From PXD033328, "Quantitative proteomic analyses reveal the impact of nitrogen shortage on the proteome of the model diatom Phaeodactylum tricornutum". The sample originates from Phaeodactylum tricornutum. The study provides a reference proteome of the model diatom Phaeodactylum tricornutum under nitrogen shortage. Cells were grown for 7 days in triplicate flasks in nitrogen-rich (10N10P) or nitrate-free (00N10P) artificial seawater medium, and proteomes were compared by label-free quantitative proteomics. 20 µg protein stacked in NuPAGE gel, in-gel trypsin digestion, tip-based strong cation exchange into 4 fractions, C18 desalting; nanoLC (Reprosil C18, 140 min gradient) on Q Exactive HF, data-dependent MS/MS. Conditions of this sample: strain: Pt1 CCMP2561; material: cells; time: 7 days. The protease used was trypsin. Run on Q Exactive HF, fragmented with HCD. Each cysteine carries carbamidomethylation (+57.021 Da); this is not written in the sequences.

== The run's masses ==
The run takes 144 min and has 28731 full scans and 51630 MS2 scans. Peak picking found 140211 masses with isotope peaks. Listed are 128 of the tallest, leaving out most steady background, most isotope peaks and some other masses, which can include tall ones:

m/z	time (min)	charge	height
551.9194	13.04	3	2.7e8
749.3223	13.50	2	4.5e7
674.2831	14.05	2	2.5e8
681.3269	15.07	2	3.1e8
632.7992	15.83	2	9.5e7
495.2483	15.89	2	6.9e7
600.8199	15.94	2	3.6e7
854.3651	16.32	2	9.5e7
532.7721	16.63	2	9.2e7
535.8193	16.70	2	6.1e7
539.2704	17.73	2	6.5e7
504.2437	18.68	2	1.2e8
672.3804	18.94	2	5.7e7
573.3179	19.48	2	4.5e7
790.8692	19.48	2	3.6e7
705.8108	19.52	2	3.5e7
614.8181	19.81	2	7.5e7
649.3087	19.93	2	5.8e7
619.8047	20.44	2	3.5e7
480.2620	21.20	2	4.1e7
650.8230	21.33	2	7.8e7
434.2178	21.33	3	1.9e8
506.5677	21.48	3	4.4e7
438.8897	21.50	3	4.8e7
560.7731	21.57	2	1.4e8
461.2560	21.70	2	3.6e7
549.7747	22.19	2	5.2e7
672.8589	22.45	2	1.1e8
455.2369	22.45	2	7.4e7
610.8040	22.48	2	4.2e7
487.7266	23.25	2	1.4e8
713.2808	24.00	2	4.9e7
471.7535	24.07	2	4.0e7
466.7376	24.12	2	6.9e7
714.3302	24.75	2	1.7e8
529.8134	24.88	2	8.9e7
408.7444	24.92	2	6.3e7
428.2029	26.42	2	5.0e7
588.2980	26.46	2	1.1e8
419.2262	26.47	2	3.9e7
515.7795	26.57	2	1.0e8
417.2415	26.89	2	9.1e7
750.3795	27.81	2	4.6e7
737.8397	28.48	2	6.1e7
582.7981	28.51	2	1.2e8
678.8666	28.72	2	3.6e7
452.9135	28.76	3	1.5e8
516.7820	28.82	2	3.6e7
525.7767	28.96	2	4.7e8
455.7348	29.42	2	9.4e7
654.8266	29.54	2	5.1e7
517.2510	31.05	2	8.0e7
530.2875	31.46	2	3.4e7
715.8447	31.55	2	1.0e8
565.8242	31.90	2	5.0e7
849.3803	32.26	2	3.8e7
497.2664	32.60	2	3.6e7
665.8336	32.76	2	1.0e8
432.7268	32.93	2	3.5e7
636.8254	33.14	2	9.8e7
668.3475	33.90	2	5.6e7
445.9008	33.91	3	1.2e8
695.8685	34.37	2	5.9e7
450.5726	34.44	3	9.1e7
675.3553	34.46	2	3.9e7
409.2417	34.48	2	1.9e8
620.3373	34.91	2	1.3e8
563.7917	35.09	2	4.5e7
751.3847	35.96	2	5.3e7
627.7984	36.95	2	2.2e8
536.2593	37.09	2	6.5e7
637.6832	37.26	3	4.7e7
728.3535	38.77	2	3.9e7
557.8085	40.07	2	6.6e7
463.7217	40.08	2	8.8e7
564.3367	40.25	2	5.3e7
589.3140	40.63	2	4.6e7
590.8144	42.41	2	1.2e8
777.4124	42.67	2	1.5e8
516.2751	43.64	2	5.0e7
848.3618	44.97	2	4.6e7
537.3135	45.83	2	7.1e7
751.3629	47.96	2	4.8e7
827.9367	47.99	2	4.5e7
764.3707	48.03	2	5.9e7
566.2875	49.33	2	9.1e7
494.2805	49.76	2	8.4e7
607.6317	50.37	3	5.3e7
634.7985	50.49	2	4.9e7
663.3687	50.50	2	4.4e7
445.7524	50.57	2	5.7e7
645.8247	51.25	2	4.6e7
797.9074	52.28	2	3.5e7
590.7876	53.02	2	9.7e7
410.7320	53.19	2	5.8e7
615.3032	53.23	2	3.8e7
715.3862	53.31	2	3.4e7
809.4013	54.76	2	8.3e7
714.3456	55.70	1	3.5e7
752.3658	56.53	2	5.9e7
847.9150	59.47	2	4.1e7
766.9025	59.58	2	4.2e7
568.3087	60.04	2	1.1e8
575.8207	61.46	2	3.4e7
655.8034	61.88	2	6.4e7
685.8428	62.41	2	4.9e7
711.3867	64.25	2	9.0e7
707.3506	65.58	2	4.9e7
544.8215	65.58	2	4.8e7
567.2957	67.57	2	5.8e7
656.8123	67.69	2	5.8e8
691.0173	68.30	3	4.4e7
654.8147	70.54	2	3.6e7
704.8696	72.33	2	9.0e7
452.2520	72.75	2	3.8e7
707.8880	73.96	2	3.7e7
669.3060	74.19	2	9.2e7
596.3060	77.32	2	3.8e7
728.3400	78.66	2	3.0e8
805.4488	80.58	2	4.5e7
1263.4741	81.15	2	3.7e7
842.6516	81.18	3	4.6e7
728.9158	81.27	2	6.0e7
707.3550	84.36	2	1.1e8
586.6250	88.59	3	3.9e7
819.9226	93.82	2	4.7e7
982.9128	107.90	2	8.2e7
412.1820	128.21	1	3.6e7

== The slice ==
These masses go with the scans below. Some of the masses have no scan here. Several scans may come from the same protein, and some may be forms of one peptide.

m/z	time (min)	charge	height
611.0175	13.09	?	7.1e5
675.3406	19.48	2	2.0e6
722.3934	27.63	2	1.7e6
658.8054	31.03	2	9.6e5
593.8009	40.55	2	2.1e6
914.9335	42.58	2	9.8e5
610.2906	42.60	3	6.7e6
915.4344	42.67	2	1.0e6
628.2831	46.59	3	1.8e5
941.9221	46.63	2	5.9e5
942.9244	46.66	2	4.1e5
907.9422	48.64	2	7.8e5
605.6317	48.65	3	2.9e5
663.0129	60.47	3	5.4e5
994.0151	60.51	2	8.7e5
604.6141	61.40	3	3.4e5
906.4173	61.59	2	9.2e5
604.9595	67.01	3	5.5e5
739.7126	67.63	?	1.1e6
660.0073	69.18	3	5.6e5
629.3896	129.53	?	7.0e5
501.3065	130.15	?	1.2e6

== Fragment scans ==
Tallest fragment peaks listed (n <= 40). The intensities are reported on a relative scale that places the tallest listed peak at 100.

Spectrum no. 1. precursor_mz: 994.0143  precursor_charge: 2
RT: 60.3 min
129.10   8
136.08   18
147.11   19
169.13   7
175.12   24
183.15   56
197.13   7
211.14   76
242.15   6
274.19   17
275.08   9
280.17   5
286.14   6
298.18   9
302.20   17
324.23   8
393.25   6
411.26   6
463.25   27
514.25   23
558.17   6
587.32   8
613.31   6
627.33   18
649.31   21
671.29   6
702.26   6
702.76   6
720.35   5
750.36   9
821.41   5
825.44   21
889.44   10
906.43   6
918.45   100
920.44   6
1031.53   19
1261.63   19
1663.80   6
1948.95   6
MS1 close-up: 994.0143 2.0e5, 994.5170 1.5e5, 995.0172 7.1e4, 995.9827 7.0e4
Top candidate: LPISTDVTELPATGEGASTK - 0.99
Source protein: Uncharacterized protein (PHATRDRAFT_48468, B7G789)
Assignments: 147.11 is y(1) +K; 463.25 is y(5); 649.31 is y(7) +GE; 750.36 is y(8) +T; 821.41 is y(9) +A; 918.45 is y(10) +P; 1031.53 is y(11) +L; 1261.63 is y(13) +TE; 1663.80 is y(17); 211.14 is b(2) +LP; 324.23 is b(3) +I; 411.26 is b(4) +S; 627.33 is b(6) +TD; 129.10 is y(1)-H2O; 393.25 is b(4)-H2O; 183.15 is a(2); 280.17 is int. PIS-H2O; 298.18 is int. PIS; 514.25 is int. PISTD

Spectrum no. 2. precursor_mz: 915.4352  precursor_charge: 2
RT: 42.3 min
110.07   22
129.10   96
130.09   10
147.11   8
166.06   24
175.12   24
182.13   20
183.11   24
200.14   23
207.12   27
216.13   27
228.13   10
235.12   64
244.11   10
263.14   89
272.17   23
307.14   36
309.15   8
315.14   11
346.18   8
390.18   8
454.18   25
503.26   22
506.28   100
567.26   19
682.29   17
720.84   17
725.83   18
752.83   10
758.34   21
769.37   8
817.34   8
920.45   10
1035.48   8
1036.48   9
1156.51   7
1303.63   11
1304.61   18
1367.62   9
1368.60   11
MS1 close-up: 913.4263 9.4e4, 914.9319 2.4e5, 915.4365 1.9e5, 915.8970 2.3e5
Top candidate: QVPHGADETLVDLM(+15.99)CK via the M+1 peak - 0.99
Source protein: sulfate adenylyltransferase (PHATRDRAFT_42282, B7GA44)
Assignments: 147.11 is y(1) +K; 307.14 is y(2) +C; 454.18 is y(3) +M(+15.99); 567.26 is y(4) +L; 682.29 is y(5) +D; 1367.62 is y(12); 752.83 is y(13)²⁺ +H; 228.13 is b(2) +QV; 129.10 is y(1)-H2O; 130.09 is y(1)-NH3; 390.18 is y(3)-CH4SO; 503.26 is y(4)-CH4SO; 720.84 is y(13)-CH4SO²⁺; 817.34 is b(8)-NH3; 200.14 is a(2); 110.07 is immonium H

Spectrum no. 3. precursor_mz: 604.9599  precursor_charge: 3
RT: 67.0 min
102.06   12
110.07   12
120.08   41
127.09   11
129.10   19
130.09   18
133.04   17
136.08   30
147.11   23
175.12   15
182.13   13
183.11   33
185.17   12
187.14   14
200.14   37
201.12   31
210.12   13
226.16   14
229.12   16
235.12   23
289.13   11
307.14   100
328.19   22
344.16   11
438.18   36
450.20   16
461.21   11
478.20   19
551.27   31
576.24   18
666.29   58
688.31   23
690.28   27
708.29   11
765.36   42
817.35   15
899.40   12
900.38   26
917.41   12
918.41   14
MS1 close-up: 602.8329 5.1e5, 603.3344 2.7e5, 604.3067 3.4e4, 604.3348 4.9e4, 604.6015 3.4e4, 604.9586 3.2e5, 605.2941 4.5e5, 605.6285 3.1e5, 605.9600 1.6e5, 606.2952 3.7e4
Top candidate: QVPHGADETLVDLMCK - 0.90
Source protein: sulfate adenylyltransferase (PHATRDRAFT_42282, B7GA44)
Assignments: 147.11 is y(1) +K; 307.14 is y(2) +C; 438.18 is y(3) +M; 551.27 is y(4) +L; 666.29 is y(5) +D; 765.36 is y(6) +V; 129.10 is y(1)-H2O; 130.09 is y(1)-NH3; 289.13 is y(2)-H2O; 210.12 is b(2)-H2O; 688.31 is b(7)-NH3; 344.16 is b(7)-H2O²⁺; 817.35 is b(8)-NH3; 917.41 is b(9)-H2O; 200.14 is a(2); 201.12 is int. DL-CO; 229.12 is int. DL; 235.12 is int. PH; 328.19 is int. LVD; 478.20 is int. PHGAD; 102.06 is immonium E; 110.07 is immonium H; 133.04 is immonium C(cam); 918.41 is b(9)-H2O isotope

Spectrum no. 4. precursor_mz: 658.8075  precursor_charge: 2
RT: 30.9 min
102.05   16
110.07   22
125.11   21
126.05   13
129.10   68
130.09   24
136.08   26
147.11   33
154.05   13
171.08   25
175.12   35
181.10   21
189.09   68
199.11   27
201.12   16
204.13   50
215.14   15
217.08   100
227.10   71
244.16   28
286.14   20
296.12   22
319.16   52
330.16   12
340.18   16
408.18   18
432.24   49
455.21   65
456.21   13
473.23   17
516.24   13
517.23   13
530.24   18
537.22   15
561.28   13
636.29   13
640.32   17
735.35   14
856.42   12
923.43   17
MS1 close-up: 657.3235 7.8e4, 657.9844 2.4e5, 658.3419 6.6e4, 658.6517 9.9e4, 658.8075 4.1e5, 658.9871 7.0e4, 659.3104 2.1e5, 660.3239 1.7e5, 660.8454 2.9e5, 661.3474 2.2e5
Top candidate: SELSTYVENM(+15.99)K - 0.99
Source protein: Uncharacterized protein (PHATRDRAFT_48468, B7G789)
Assignments: 147.11 is y(1) +K; 408.18 is y(3) +NM(+15.99); 537.22 is y(4) +E; 636.29 is y(5) +V; 217.08 is b(2) +SE; 330.16 is b(3) +L; 130.09 is y(1)-NH3; 473.23 is y(4)-CH4SO; 735.35 is y(6)-CH4SO; 923.43 is y(8)-CH4SO; 189.09 is a(2); 102.05 is immonium E; 136.08 is immonium Y

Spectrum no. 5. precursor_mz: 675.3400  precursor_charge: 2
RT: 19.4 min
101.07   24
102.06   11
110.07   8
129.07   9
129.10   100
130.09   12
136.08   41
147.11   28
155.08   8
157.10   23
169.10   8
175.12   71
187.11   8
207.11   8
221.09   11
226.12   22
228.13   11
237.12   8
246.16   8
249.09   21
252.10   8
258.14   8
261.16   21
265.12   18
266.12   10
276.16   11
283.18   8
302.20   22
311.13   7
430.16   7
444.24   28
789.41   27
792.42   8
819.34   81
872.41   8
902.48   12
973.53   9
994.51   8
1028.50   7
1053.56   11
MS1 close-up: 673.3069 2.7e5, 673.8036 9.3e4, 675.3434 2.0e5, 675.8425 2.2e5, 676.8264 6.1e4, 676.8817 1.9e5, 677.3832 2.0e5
Top candidate: M(+15.99)TQALAQTDLNK - 0.99
Source protein: Uncharacterized protein (PHATRDRAFT_48468, B7G789)
Assignments: 147.11 is y(1) +K; 261.16 is y(2) +N; 789.41 is y(7); 902.48 is y(8) +L; 973.53 is y(9) +A; 249.09 is b(2) +M(+15.99)T; 129.10 is y(1)-H2O; 130.09 is y(1)-NH3; 221.09 is a(2); 101.07 is immonium Q

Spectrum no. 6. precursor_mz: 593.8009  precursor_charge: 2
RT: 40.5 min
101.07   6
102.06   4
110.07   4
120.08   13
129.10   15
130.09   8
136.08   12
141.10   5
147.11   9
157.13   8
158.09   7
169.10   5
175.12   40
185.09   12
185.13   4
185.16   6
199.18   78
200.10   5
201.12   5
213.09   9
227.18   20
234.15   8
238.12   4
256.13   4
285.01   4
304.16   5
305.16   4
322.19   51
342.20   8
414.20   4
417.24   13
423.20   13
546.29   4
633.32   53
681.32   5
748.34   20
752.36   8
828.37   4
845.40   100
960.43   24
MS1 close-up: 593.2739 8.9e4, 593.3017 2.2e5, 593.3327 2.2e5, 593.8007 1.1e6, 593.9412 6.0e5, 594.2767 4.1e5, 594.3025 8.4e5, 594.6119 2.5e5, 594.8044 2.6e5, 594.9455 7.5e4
Top candidate: LLDPDSELER - 0.99
Source protein: Uncharacterized protein (PHATRDRAFT_48468, B7G789)
Assignments: 175.12 is y(1) +R; 304.16 is y(2) +E; 417.24 is y(3) +L; 546.29 is y(4) +E; 633.32 is y(5) +S; 748.34 is y(6) +D; 845.40 is y(7) +P; 423.20 is y(7)²⁺; 960.43 is y(8) +D; 227.18 is b(2) +LL; 342.20 is b(3) +D; 158.09 is y(1)-NH3; 828.37 is y(7)-NH3; 414.20 is y(7)-H2O²⁺; 199.18 is a(2); 185.09 is int. DP-CO; 213.09 is int. DP; 102.06 is immonium E

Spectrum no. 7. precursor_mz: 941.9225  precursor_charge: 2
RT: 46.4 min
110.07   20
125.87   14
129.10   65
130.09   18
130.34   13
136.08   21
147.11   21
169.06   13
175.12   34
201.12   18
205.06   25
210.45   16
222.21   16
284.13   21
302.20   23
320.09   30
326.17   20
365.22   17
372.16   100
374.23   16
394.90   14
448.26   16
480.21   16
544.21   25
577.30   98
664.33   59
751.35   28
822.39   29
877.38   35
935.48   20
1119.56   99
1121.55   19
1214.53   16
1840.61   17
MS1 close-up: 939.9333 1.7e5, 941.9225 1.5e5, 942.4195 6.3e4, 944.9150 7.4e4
Top candidate: ELM(+15.99)GDSDPSLASSPDAFK - 0.90
Source protein: Uncharacterized protein (PHATRDRAFT_48468, B7G789)
Assignments: 147.11 is y(1) +K; 365.22 is y(3) +AF; 577.30 is y(5) +PD; 664.33 is y(6) +S; 751.35 is y(7) +S; 822.39 is y(8) +A; 935.48 is y(9) +L; 1119.56 is y(11) +PS; 877.38 is y(17)²⁺; 129.10 is y(1)-H2O; 130.09 is y(1)-NH3; 326.17 is b(3)-CH4SO; 372.16 is b(3)-H2O; 544.21 is b(5)-H2O; 201.12 is int. SL; 205.06 is int. M(+15.99)G; 320.09 is int. M(+15.99)GD

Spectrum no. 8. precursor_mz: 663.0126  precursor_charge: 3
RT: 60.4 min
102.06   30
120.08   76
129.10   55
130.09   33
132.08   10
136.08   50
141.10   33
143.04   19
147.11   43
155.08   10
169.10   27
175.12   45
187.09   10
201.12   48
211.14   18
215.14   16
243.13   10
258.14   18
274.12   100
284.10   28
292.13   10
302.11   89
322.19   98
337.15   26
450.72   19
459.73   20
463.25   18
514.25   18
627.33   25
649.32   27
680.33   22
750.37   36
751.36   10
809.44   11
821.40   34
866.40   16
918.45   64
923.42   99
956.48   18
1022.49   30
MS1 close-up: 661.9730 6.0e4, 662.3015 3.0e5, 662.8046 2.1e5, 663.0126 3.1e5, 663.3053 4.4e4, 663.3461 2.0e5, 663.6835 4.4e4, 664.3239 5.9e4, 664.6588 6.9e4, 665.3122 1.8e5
Same neutral mass as scan 1, in a different charge state and at about the same time. Recurring here: scan 1's b(2), b(6), y(1), y(5), y(7), y(8), y(9) and y(10).
Top candidate: LPISTDVTELPATGEGASTK - 0.90
Source protein: Uncharacterized protein (PHATRDRAFT_48468, B7G789)
Assignments: 147.11 is y(1) +K; 463.25 is y(5); 649.32 is y(7) +GE; 750.37 is y(8) +T; 821.40 is y(9) +A; 918.45 is y(10) +P; 459.73 is y(10)²⁺; 211.14 is b(2) +LP; 627.33 is b(6); 956.48 is b(9) +VTE; 129.10 is y(1)-H2O; 130.09 is y(1)-NH3; 450.72 is y(10)-H2O²⁺; 809.44 is b(8)-H2O; 514.25 is int. PISTD; 102.06 is immonium E

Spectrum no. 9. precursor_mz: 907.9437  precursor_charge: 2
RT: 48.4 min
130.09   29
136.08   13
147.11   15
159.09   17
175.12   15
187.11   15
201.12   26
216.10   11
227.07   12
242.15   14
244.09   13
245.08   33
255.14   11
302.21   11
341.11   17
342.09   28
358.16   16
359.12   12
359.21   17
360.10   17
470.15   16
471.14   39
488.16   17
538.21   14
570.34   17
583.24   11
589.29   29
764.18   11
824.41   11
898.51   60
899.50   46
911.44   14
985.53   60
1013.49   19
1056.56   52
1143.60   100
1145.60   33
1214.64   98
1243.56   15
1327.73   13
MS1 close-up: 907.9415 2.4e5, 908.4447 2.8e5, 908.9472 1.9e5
Top candidate: QDDELASASPVLTESPR - 0.99
Source protein: Uncharacterized protein (PHATRDRAFT_48468, B7G789)
Assignments: 175.12 is y(1) +R; 359.21 is y(3) +SP; 589.29 is y(5) +TE; 898.51 is y(8) +PVL; 985.53 is y(9) +S; 1056.56 is y(10) +A; 1143.60 is y(11) +S; 1214.64 is y(12) +A; 1327.73 is y(13) +L; 244.09 is b(2) +QD; 359.12 is b(3) +D; 488.16 is b(4) +E; 255.14 is y(2)-NH3; 227.07 is b(2)-NH3; 341.11 is b(3)-H2O; 342.09 is b(3)-NH3; 470.15 is b(4)-H2O; 471.14 is b(4)-NH3; 583.24 is b(5)-H2O; 216.10 is a(2); 245.08 is int. DE; 358.16 is int. DEL; 360.10 is int. DDE

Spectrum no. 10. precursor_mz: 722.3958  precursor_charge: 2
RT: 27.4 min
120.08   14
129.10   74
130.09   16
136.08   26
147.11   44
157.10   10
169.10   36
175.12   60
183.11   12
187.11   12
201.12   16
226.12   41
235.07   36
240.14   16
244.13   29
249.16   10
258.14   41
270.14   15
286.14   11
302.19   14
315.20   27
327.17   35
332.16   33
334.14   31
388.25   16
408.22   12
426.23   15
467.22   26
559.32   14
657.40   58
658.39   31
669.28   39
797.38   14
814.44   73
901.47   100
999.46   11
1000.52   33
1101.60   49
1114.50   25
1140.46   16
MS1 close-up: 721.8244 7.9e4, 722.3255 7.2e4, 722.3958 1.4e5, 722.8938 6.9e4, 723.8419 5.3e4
Top candidate: VSGVTVSPGTPVTSR - 0.99
Source protein: Uncharacterized protein (PHATRDRAFT_48468, B7G789)
Assignments: 175.12 is y(1) +R; 559.32 is y(5); 814.44 is y(8) +PGT; 901.47 is y(9) +S; 1101.60 is y(11) +TV; 187.11 is b(2) +VS; 244.13 is b(3) +G; 169.10 is b(2)-H2O; 226.12 is b(3)-H2O; 426.23 is b(5)-H2O; 240.14 is int. GVT-H2O; 258.14 is int. GVT

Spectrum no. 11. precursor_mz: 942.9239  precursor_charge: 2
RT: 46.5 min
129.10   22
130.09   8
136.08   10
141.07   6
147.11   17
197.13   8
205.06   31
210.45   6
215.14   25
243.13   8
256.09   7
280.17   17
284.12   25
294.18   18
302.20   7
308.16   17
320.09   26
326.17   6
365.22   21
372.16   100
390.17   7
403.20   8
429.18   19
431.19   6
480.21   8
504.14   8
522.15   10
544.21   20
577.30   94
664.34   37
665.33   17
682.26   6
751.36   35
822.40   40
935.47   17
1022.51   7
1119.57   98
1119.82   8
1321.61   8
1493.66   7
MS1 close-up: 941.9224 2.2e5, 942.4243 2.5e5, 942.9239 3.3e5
Top candidate: ELM(+15.99)GDSDPSLASSPDAFK via the M+2 peak - 0.99
Source protein: Uncharacterized protein (PHATRDRAFT_48468, B7G789)
Assignments: 147.11 is y(1) +K; 294.18 is y(2) +F; 365.22 is y(3) +A; 577.30 is y(5) +PD; 664.34 is y(6) +S; 751.36 is y(7) +S; 822.40 is y(8) +A; 935.47 is y(9) +L; 1022.51 is y(10) +S; 1119.57 is y(11) +P; 1321.61 is y(13) +SD; 1493.66 is y(15) +GD; 243.13 is b(2) +EL; 390.17 is b(3) +M(+15.99); 129.10 is y(1)-H2O; 130.09 is y(1)-NH3; 326.17 is b(3)-CH4SO; 372.16 is b(3)-H2O; 429.18 is b(4)-H2O; 544.21 is b(5)-H2O; 215.14 is a(2); 205.06 is int. M(+15.99)G; 284.12 is int. PDA; 320.09 is int. M(+15.99)GD; 431.19 is int. PDAF

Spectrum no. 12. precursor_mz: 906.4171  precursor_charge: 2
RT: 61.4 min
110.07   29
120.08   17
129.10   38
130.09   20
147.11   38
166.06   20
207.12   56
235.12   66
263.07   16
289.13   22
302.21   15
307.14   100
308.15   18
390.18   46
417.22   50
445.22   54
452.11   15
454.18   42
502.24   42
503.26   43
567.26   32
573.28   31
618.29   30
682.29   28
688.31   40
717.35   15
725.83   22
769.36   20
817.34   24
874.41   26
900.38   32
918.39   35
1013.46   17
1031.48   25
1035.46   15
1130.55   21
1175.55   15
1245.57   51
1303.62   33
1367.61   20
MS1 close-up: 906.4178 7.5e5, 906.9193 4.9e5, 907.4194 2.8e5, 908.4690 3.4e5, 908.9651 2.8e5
Top candidate: (-17.03)-QVPHGADETLVDLM(+15.99)CK - 0.99
Source protein: sulfate adenylyltransferase (PHATRDRAFT_42282, B7GA44)
Assignments: 147.11 is y(1) +K; 307.14 is y(2) +C; 454.18 is y(3) +M(+15.99); 567.26 is y(4) +L; 682.29 is y(5) +D; 1367.61 is y(12); 445.22 is b(4); 502.24 is b(5) +G; 573.28 is b(6) +A; 688.31 is b(7) +D; 817.34 is b(8) +E; 918.39 is b(9) +T; 1031.48 is b(10) +L; 1130.55 is b(11) +V; 1245.57 is b(12) +D; 129.10 is y(1)-H2O; 130.09 is y(1)-NH3; 289.13 is y(2)-H2O; 390.18 is y(3)-CH4SO; 503.26 is y(4)-CH4SO; 618.29 is y(5)-CH4SO; 1303.62 is y(12)-CH4SO; 900.38 is b(9)-H2O; 1013.46 is b(10)-H2O; 417.22 is a(4); 207.12 is int. PH-CO; 235.12 is int. PH; 110.07 is immonium H

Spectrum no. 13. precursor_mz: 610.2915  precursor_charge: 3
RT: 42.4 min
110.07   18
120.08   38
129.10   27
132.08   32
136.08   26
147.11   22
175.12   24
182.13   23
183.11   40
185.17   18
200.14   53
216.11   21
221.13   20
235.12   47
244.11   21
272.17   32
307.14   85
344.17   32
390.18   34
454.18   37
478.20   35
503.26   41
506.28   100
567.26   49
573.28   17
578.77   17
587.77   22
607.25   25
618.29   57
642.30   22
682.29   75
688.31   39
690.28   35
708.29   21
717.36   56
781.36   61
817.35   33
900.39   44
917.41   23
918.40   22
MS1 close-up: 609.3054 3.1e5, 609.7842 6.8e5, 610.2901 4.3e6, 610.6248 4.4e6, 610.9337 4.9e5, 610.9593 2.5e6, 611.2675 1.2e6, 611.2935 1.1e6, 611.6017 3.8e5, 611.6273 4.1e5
Against scan 3, the neutral mass is about 15.99 Da heavier. The peaks in common include that scan's y(1) and y(2). Shifted by that mass: scan 3's y(3) to 454.18, y(4) to 567.26, y(5) to 682.29, y(6) to 781.36.
Top candidate: QVPHGADETLVDLM(+15.99)CK - 0.90
Source protein: sulfate adenylyltransferase (PHATRDRAFT_42282, B7GA44)
Assignments: 147.11 is y(1) +K; 307.14 is y(2) +C; 454.18 is y(3) +M(+15.99); 567.26 is y(4) +L; 682.29 is y(5) +D; 781.36 is y(6) +V; 129.10 is y(1)-H2O; 390.18 is y(3)-CH4SO; 503.26 is y(4)-CH4SO; 618.29 is y(5)-CH4SO; 717.36 is y(6)-CH4SO; 573.28 is b(6)-NH3; 688.31 is b(7)-NH3; 344.17 is b(7)-H2O²⁺; 817.35 is b(8)-NH3; 917.41 is b(9)-H2O; 918.40 is b(9)-NH3; 200.14 is a(2); 478.20 is int. PHGAD; 110.07 is immonium H

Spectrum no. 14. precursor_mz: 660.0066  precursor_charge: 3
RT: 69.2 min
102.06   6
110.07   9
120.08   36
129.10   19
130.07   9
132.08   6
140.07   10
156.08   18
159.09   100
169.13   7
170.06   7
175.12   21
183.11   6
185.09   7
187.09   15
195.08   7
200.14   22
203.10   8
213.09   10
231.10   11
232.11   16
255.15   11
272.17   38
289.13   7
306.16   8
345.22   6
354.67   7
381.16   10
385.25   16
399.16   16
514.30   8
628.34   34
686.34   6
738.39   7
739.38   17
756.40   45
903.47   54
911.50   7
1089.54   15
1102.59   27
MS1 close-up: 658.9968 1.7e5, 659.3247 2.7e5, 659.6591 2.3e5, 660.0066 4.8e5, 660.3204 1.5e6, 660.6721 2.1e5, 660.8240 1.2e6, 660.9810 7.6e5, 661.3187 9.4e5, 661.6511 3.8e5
Top candidate: NLNDSGFKPGEEFVVAVR - 0.60
Source protein: Uncharacterized protein (PHATRDRAFT_48468, B7G789), if the peptide is right
Assignments: 175.12 is y(1) +R; 345.22 is y(3) +AV; 1102.59 is y(10); 200.14 is a(2); 102.06 is immonium E; 120.08 is immonium F
Likely co-fragmented peptide: ETWFQNELPR [z=2] - 231.10 is b(2); 272.17 is y(2); 385.25 is y(3); 514.30 is y(4); 628.34 is y(5); 756.40 is y(6); 903.47 is y(7); 1089.54 is y(8)

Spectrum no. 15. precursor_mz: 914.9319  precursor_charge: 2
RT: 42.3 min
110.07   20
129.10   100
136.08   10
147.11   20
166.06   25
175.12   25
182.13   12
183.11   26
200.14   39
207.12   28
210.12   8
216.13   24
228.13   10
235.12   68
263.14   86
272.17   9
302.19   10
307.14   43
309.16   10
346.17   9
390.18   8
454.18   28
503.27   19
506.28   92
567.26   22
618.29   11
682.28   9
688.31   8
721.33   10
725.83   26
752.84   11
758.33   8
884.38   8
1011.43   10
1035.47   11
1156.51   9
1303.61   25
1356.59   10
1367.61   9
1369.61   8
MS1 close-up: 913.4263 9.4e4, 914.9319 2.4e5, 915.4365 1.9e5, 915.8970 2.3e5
Same neutral mass as scan 13, at another charge and at about the same time. Shared peaks include that scan's y(1), y(2), y(3), y(4) and y(5).
Top candidate: QVPHGADETLVDLM(+15.99)CK - 0.99
Source protein: sulfate adenylyltransferase (PHATRDRAFT_42282, B7GA44)
Assignments: 147.11 is y(1) +K; 307.14 is y(2) +C; 454.18 is y(3) +M(+15.99); 567.26 is y(4) +L; 682.28 is y(5) +D; 1367.61 is y(12); 752.84 is y(13)²⁺ +H; 228.13 is b(2) +QV; 129.10 is y(1)-H2O; 390.18 is y(3)-CH4SO; 503.27 is y(4)-CH4SO; 618.29 is y(5)-CH4SO; 1303.61 is y(12)-CH4SO; 210.12 is b(2)-H2O; 688.31 is b(7)-NH3; 200.14 is a(2); 110.07 is immonium H

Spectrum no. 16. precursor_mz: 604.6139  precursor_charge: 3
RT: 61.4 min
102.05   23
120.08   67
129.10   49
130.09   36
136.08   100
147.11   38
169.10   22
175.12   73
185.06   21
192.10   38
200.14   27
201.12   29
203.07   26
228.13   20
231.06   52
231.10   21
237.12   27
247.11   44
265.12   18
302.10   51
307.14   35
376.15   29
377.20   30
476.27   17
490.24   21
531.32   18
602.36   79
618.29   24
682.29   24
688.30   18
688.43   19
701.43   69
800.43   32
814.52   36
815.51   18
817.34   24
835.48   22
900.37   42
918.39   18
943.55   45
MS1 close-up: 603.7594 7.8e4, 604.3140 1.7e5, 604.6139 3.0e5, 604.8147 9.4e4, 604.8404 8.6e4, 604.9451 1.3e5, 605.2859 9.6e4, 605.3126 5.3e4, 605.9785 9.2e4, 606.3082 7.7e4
Same neutral mass as scan 12, at another charge and at about the same time. Recurring here: scan 12's b(7), b(8), b(9), y(1), y(2) and y(5).
Top candidate: (-17.03)-QVPHGADETLVDLM(+15.99)CK - 0.90
Source protein: sulfate adenylyltransferase (PHATRDRAFT_42282, B7GA44)
Assignments: 147.11 is y(1) +K; 307.14 is y(2) +C; 682.29 is y(5) +DLM(+15.99); 688.30 is b(7); 817.34 is b(8) +E; 918.39 is b(9) +T; 129.10 is y(1)-H2O; 130.09 is y(1)-NH3; 900.37 is b(9)-H2O; 102.05 is immonium E

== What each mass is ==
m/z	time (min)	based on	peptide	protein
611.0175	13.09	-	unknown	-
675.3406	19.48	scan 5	M(+15.99)TQALAQTDLNK	Uncharacterized protein (B7G789)
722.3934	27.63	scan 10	VSGVTVSPGTPVTSR	Uncharacterized protein (B7G789)
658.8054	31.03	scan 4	SELSTYVENM(+15.99)K	Uncharacterized protein (B7G789)
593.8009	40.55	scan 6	LLDPDSELER	Uncharacterized protein (B7G789)
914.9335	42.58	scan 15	QVPHGADETLVDLM(+15.99)CK	sulfate adenylyltransferase (B7GA44)
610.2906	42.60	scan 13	QVPHGADETLVDLM(+15.99)CK	sulfate adenylyltransferase (B7GA44)
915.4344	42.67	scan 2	QVPHGADETLVDLM(+15.99)CK via the M+1 peak	sulfate adenylyltransferase (B7GA44)
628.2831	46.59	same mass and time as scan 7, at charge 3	ELM(+15.99)GDSDPSLASSPDAFK	Uncharacterized protein (B7G789)
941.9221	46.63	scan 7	ELM(+15.99)GDSDPSLASSPDAFK	Uncharacterized protein (B7G789)
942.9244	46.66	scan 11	ELM(+15.99)GDSDPSLASSPDAFK via the M+2 peak	Uncharacterized protein (B7G789)
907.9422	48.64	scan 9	QDDELASASPVLTESPR	Uncharacterized protein (B7G789)
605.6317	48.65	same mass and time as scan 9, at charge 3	QDDELASASPVLTESPR	Uncharacterized protein (B7G789)
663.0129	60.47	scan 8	LPISTDVTELPATGEGASTK	Uncharacterized protein (B7G789)
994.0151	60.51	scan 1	LPISTDVTELPATGEGASTK	Uncharacterized protein (B7G789)
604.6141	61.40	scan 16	(-17.03)-QVPHGADETLVDLM(+15.99)CK	sulfate adenylyltransferase (B7GA44)
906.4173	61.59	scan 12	(-17.03)-QVPHGADETLVDLM(+15.99)CK	sulfate adenylyltransferase (B7GA44)
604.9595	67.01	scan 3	QVPHGADETLVDLMCK	sulfate adenylyltransferase (B7GA44)
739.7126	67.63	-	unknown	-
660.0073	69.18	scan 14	NLNDSGFKPGEEFVVAVR (uncertain)	Uncharacterized protein (B7G789), if the peptide is right
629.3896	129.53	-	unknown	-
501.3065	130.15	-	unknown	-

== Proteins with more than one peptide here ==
- Scans 1, 4, 5, 6, 7, 8, 9, 10 and 11: 7 peptides of Uncharacterized protein (PHATRDRAFT_48468, B7G789). These scans cover residues 154-188, 222-238, 303-324 and 328-356 of its 431 residues. Scan 14 may belong here too.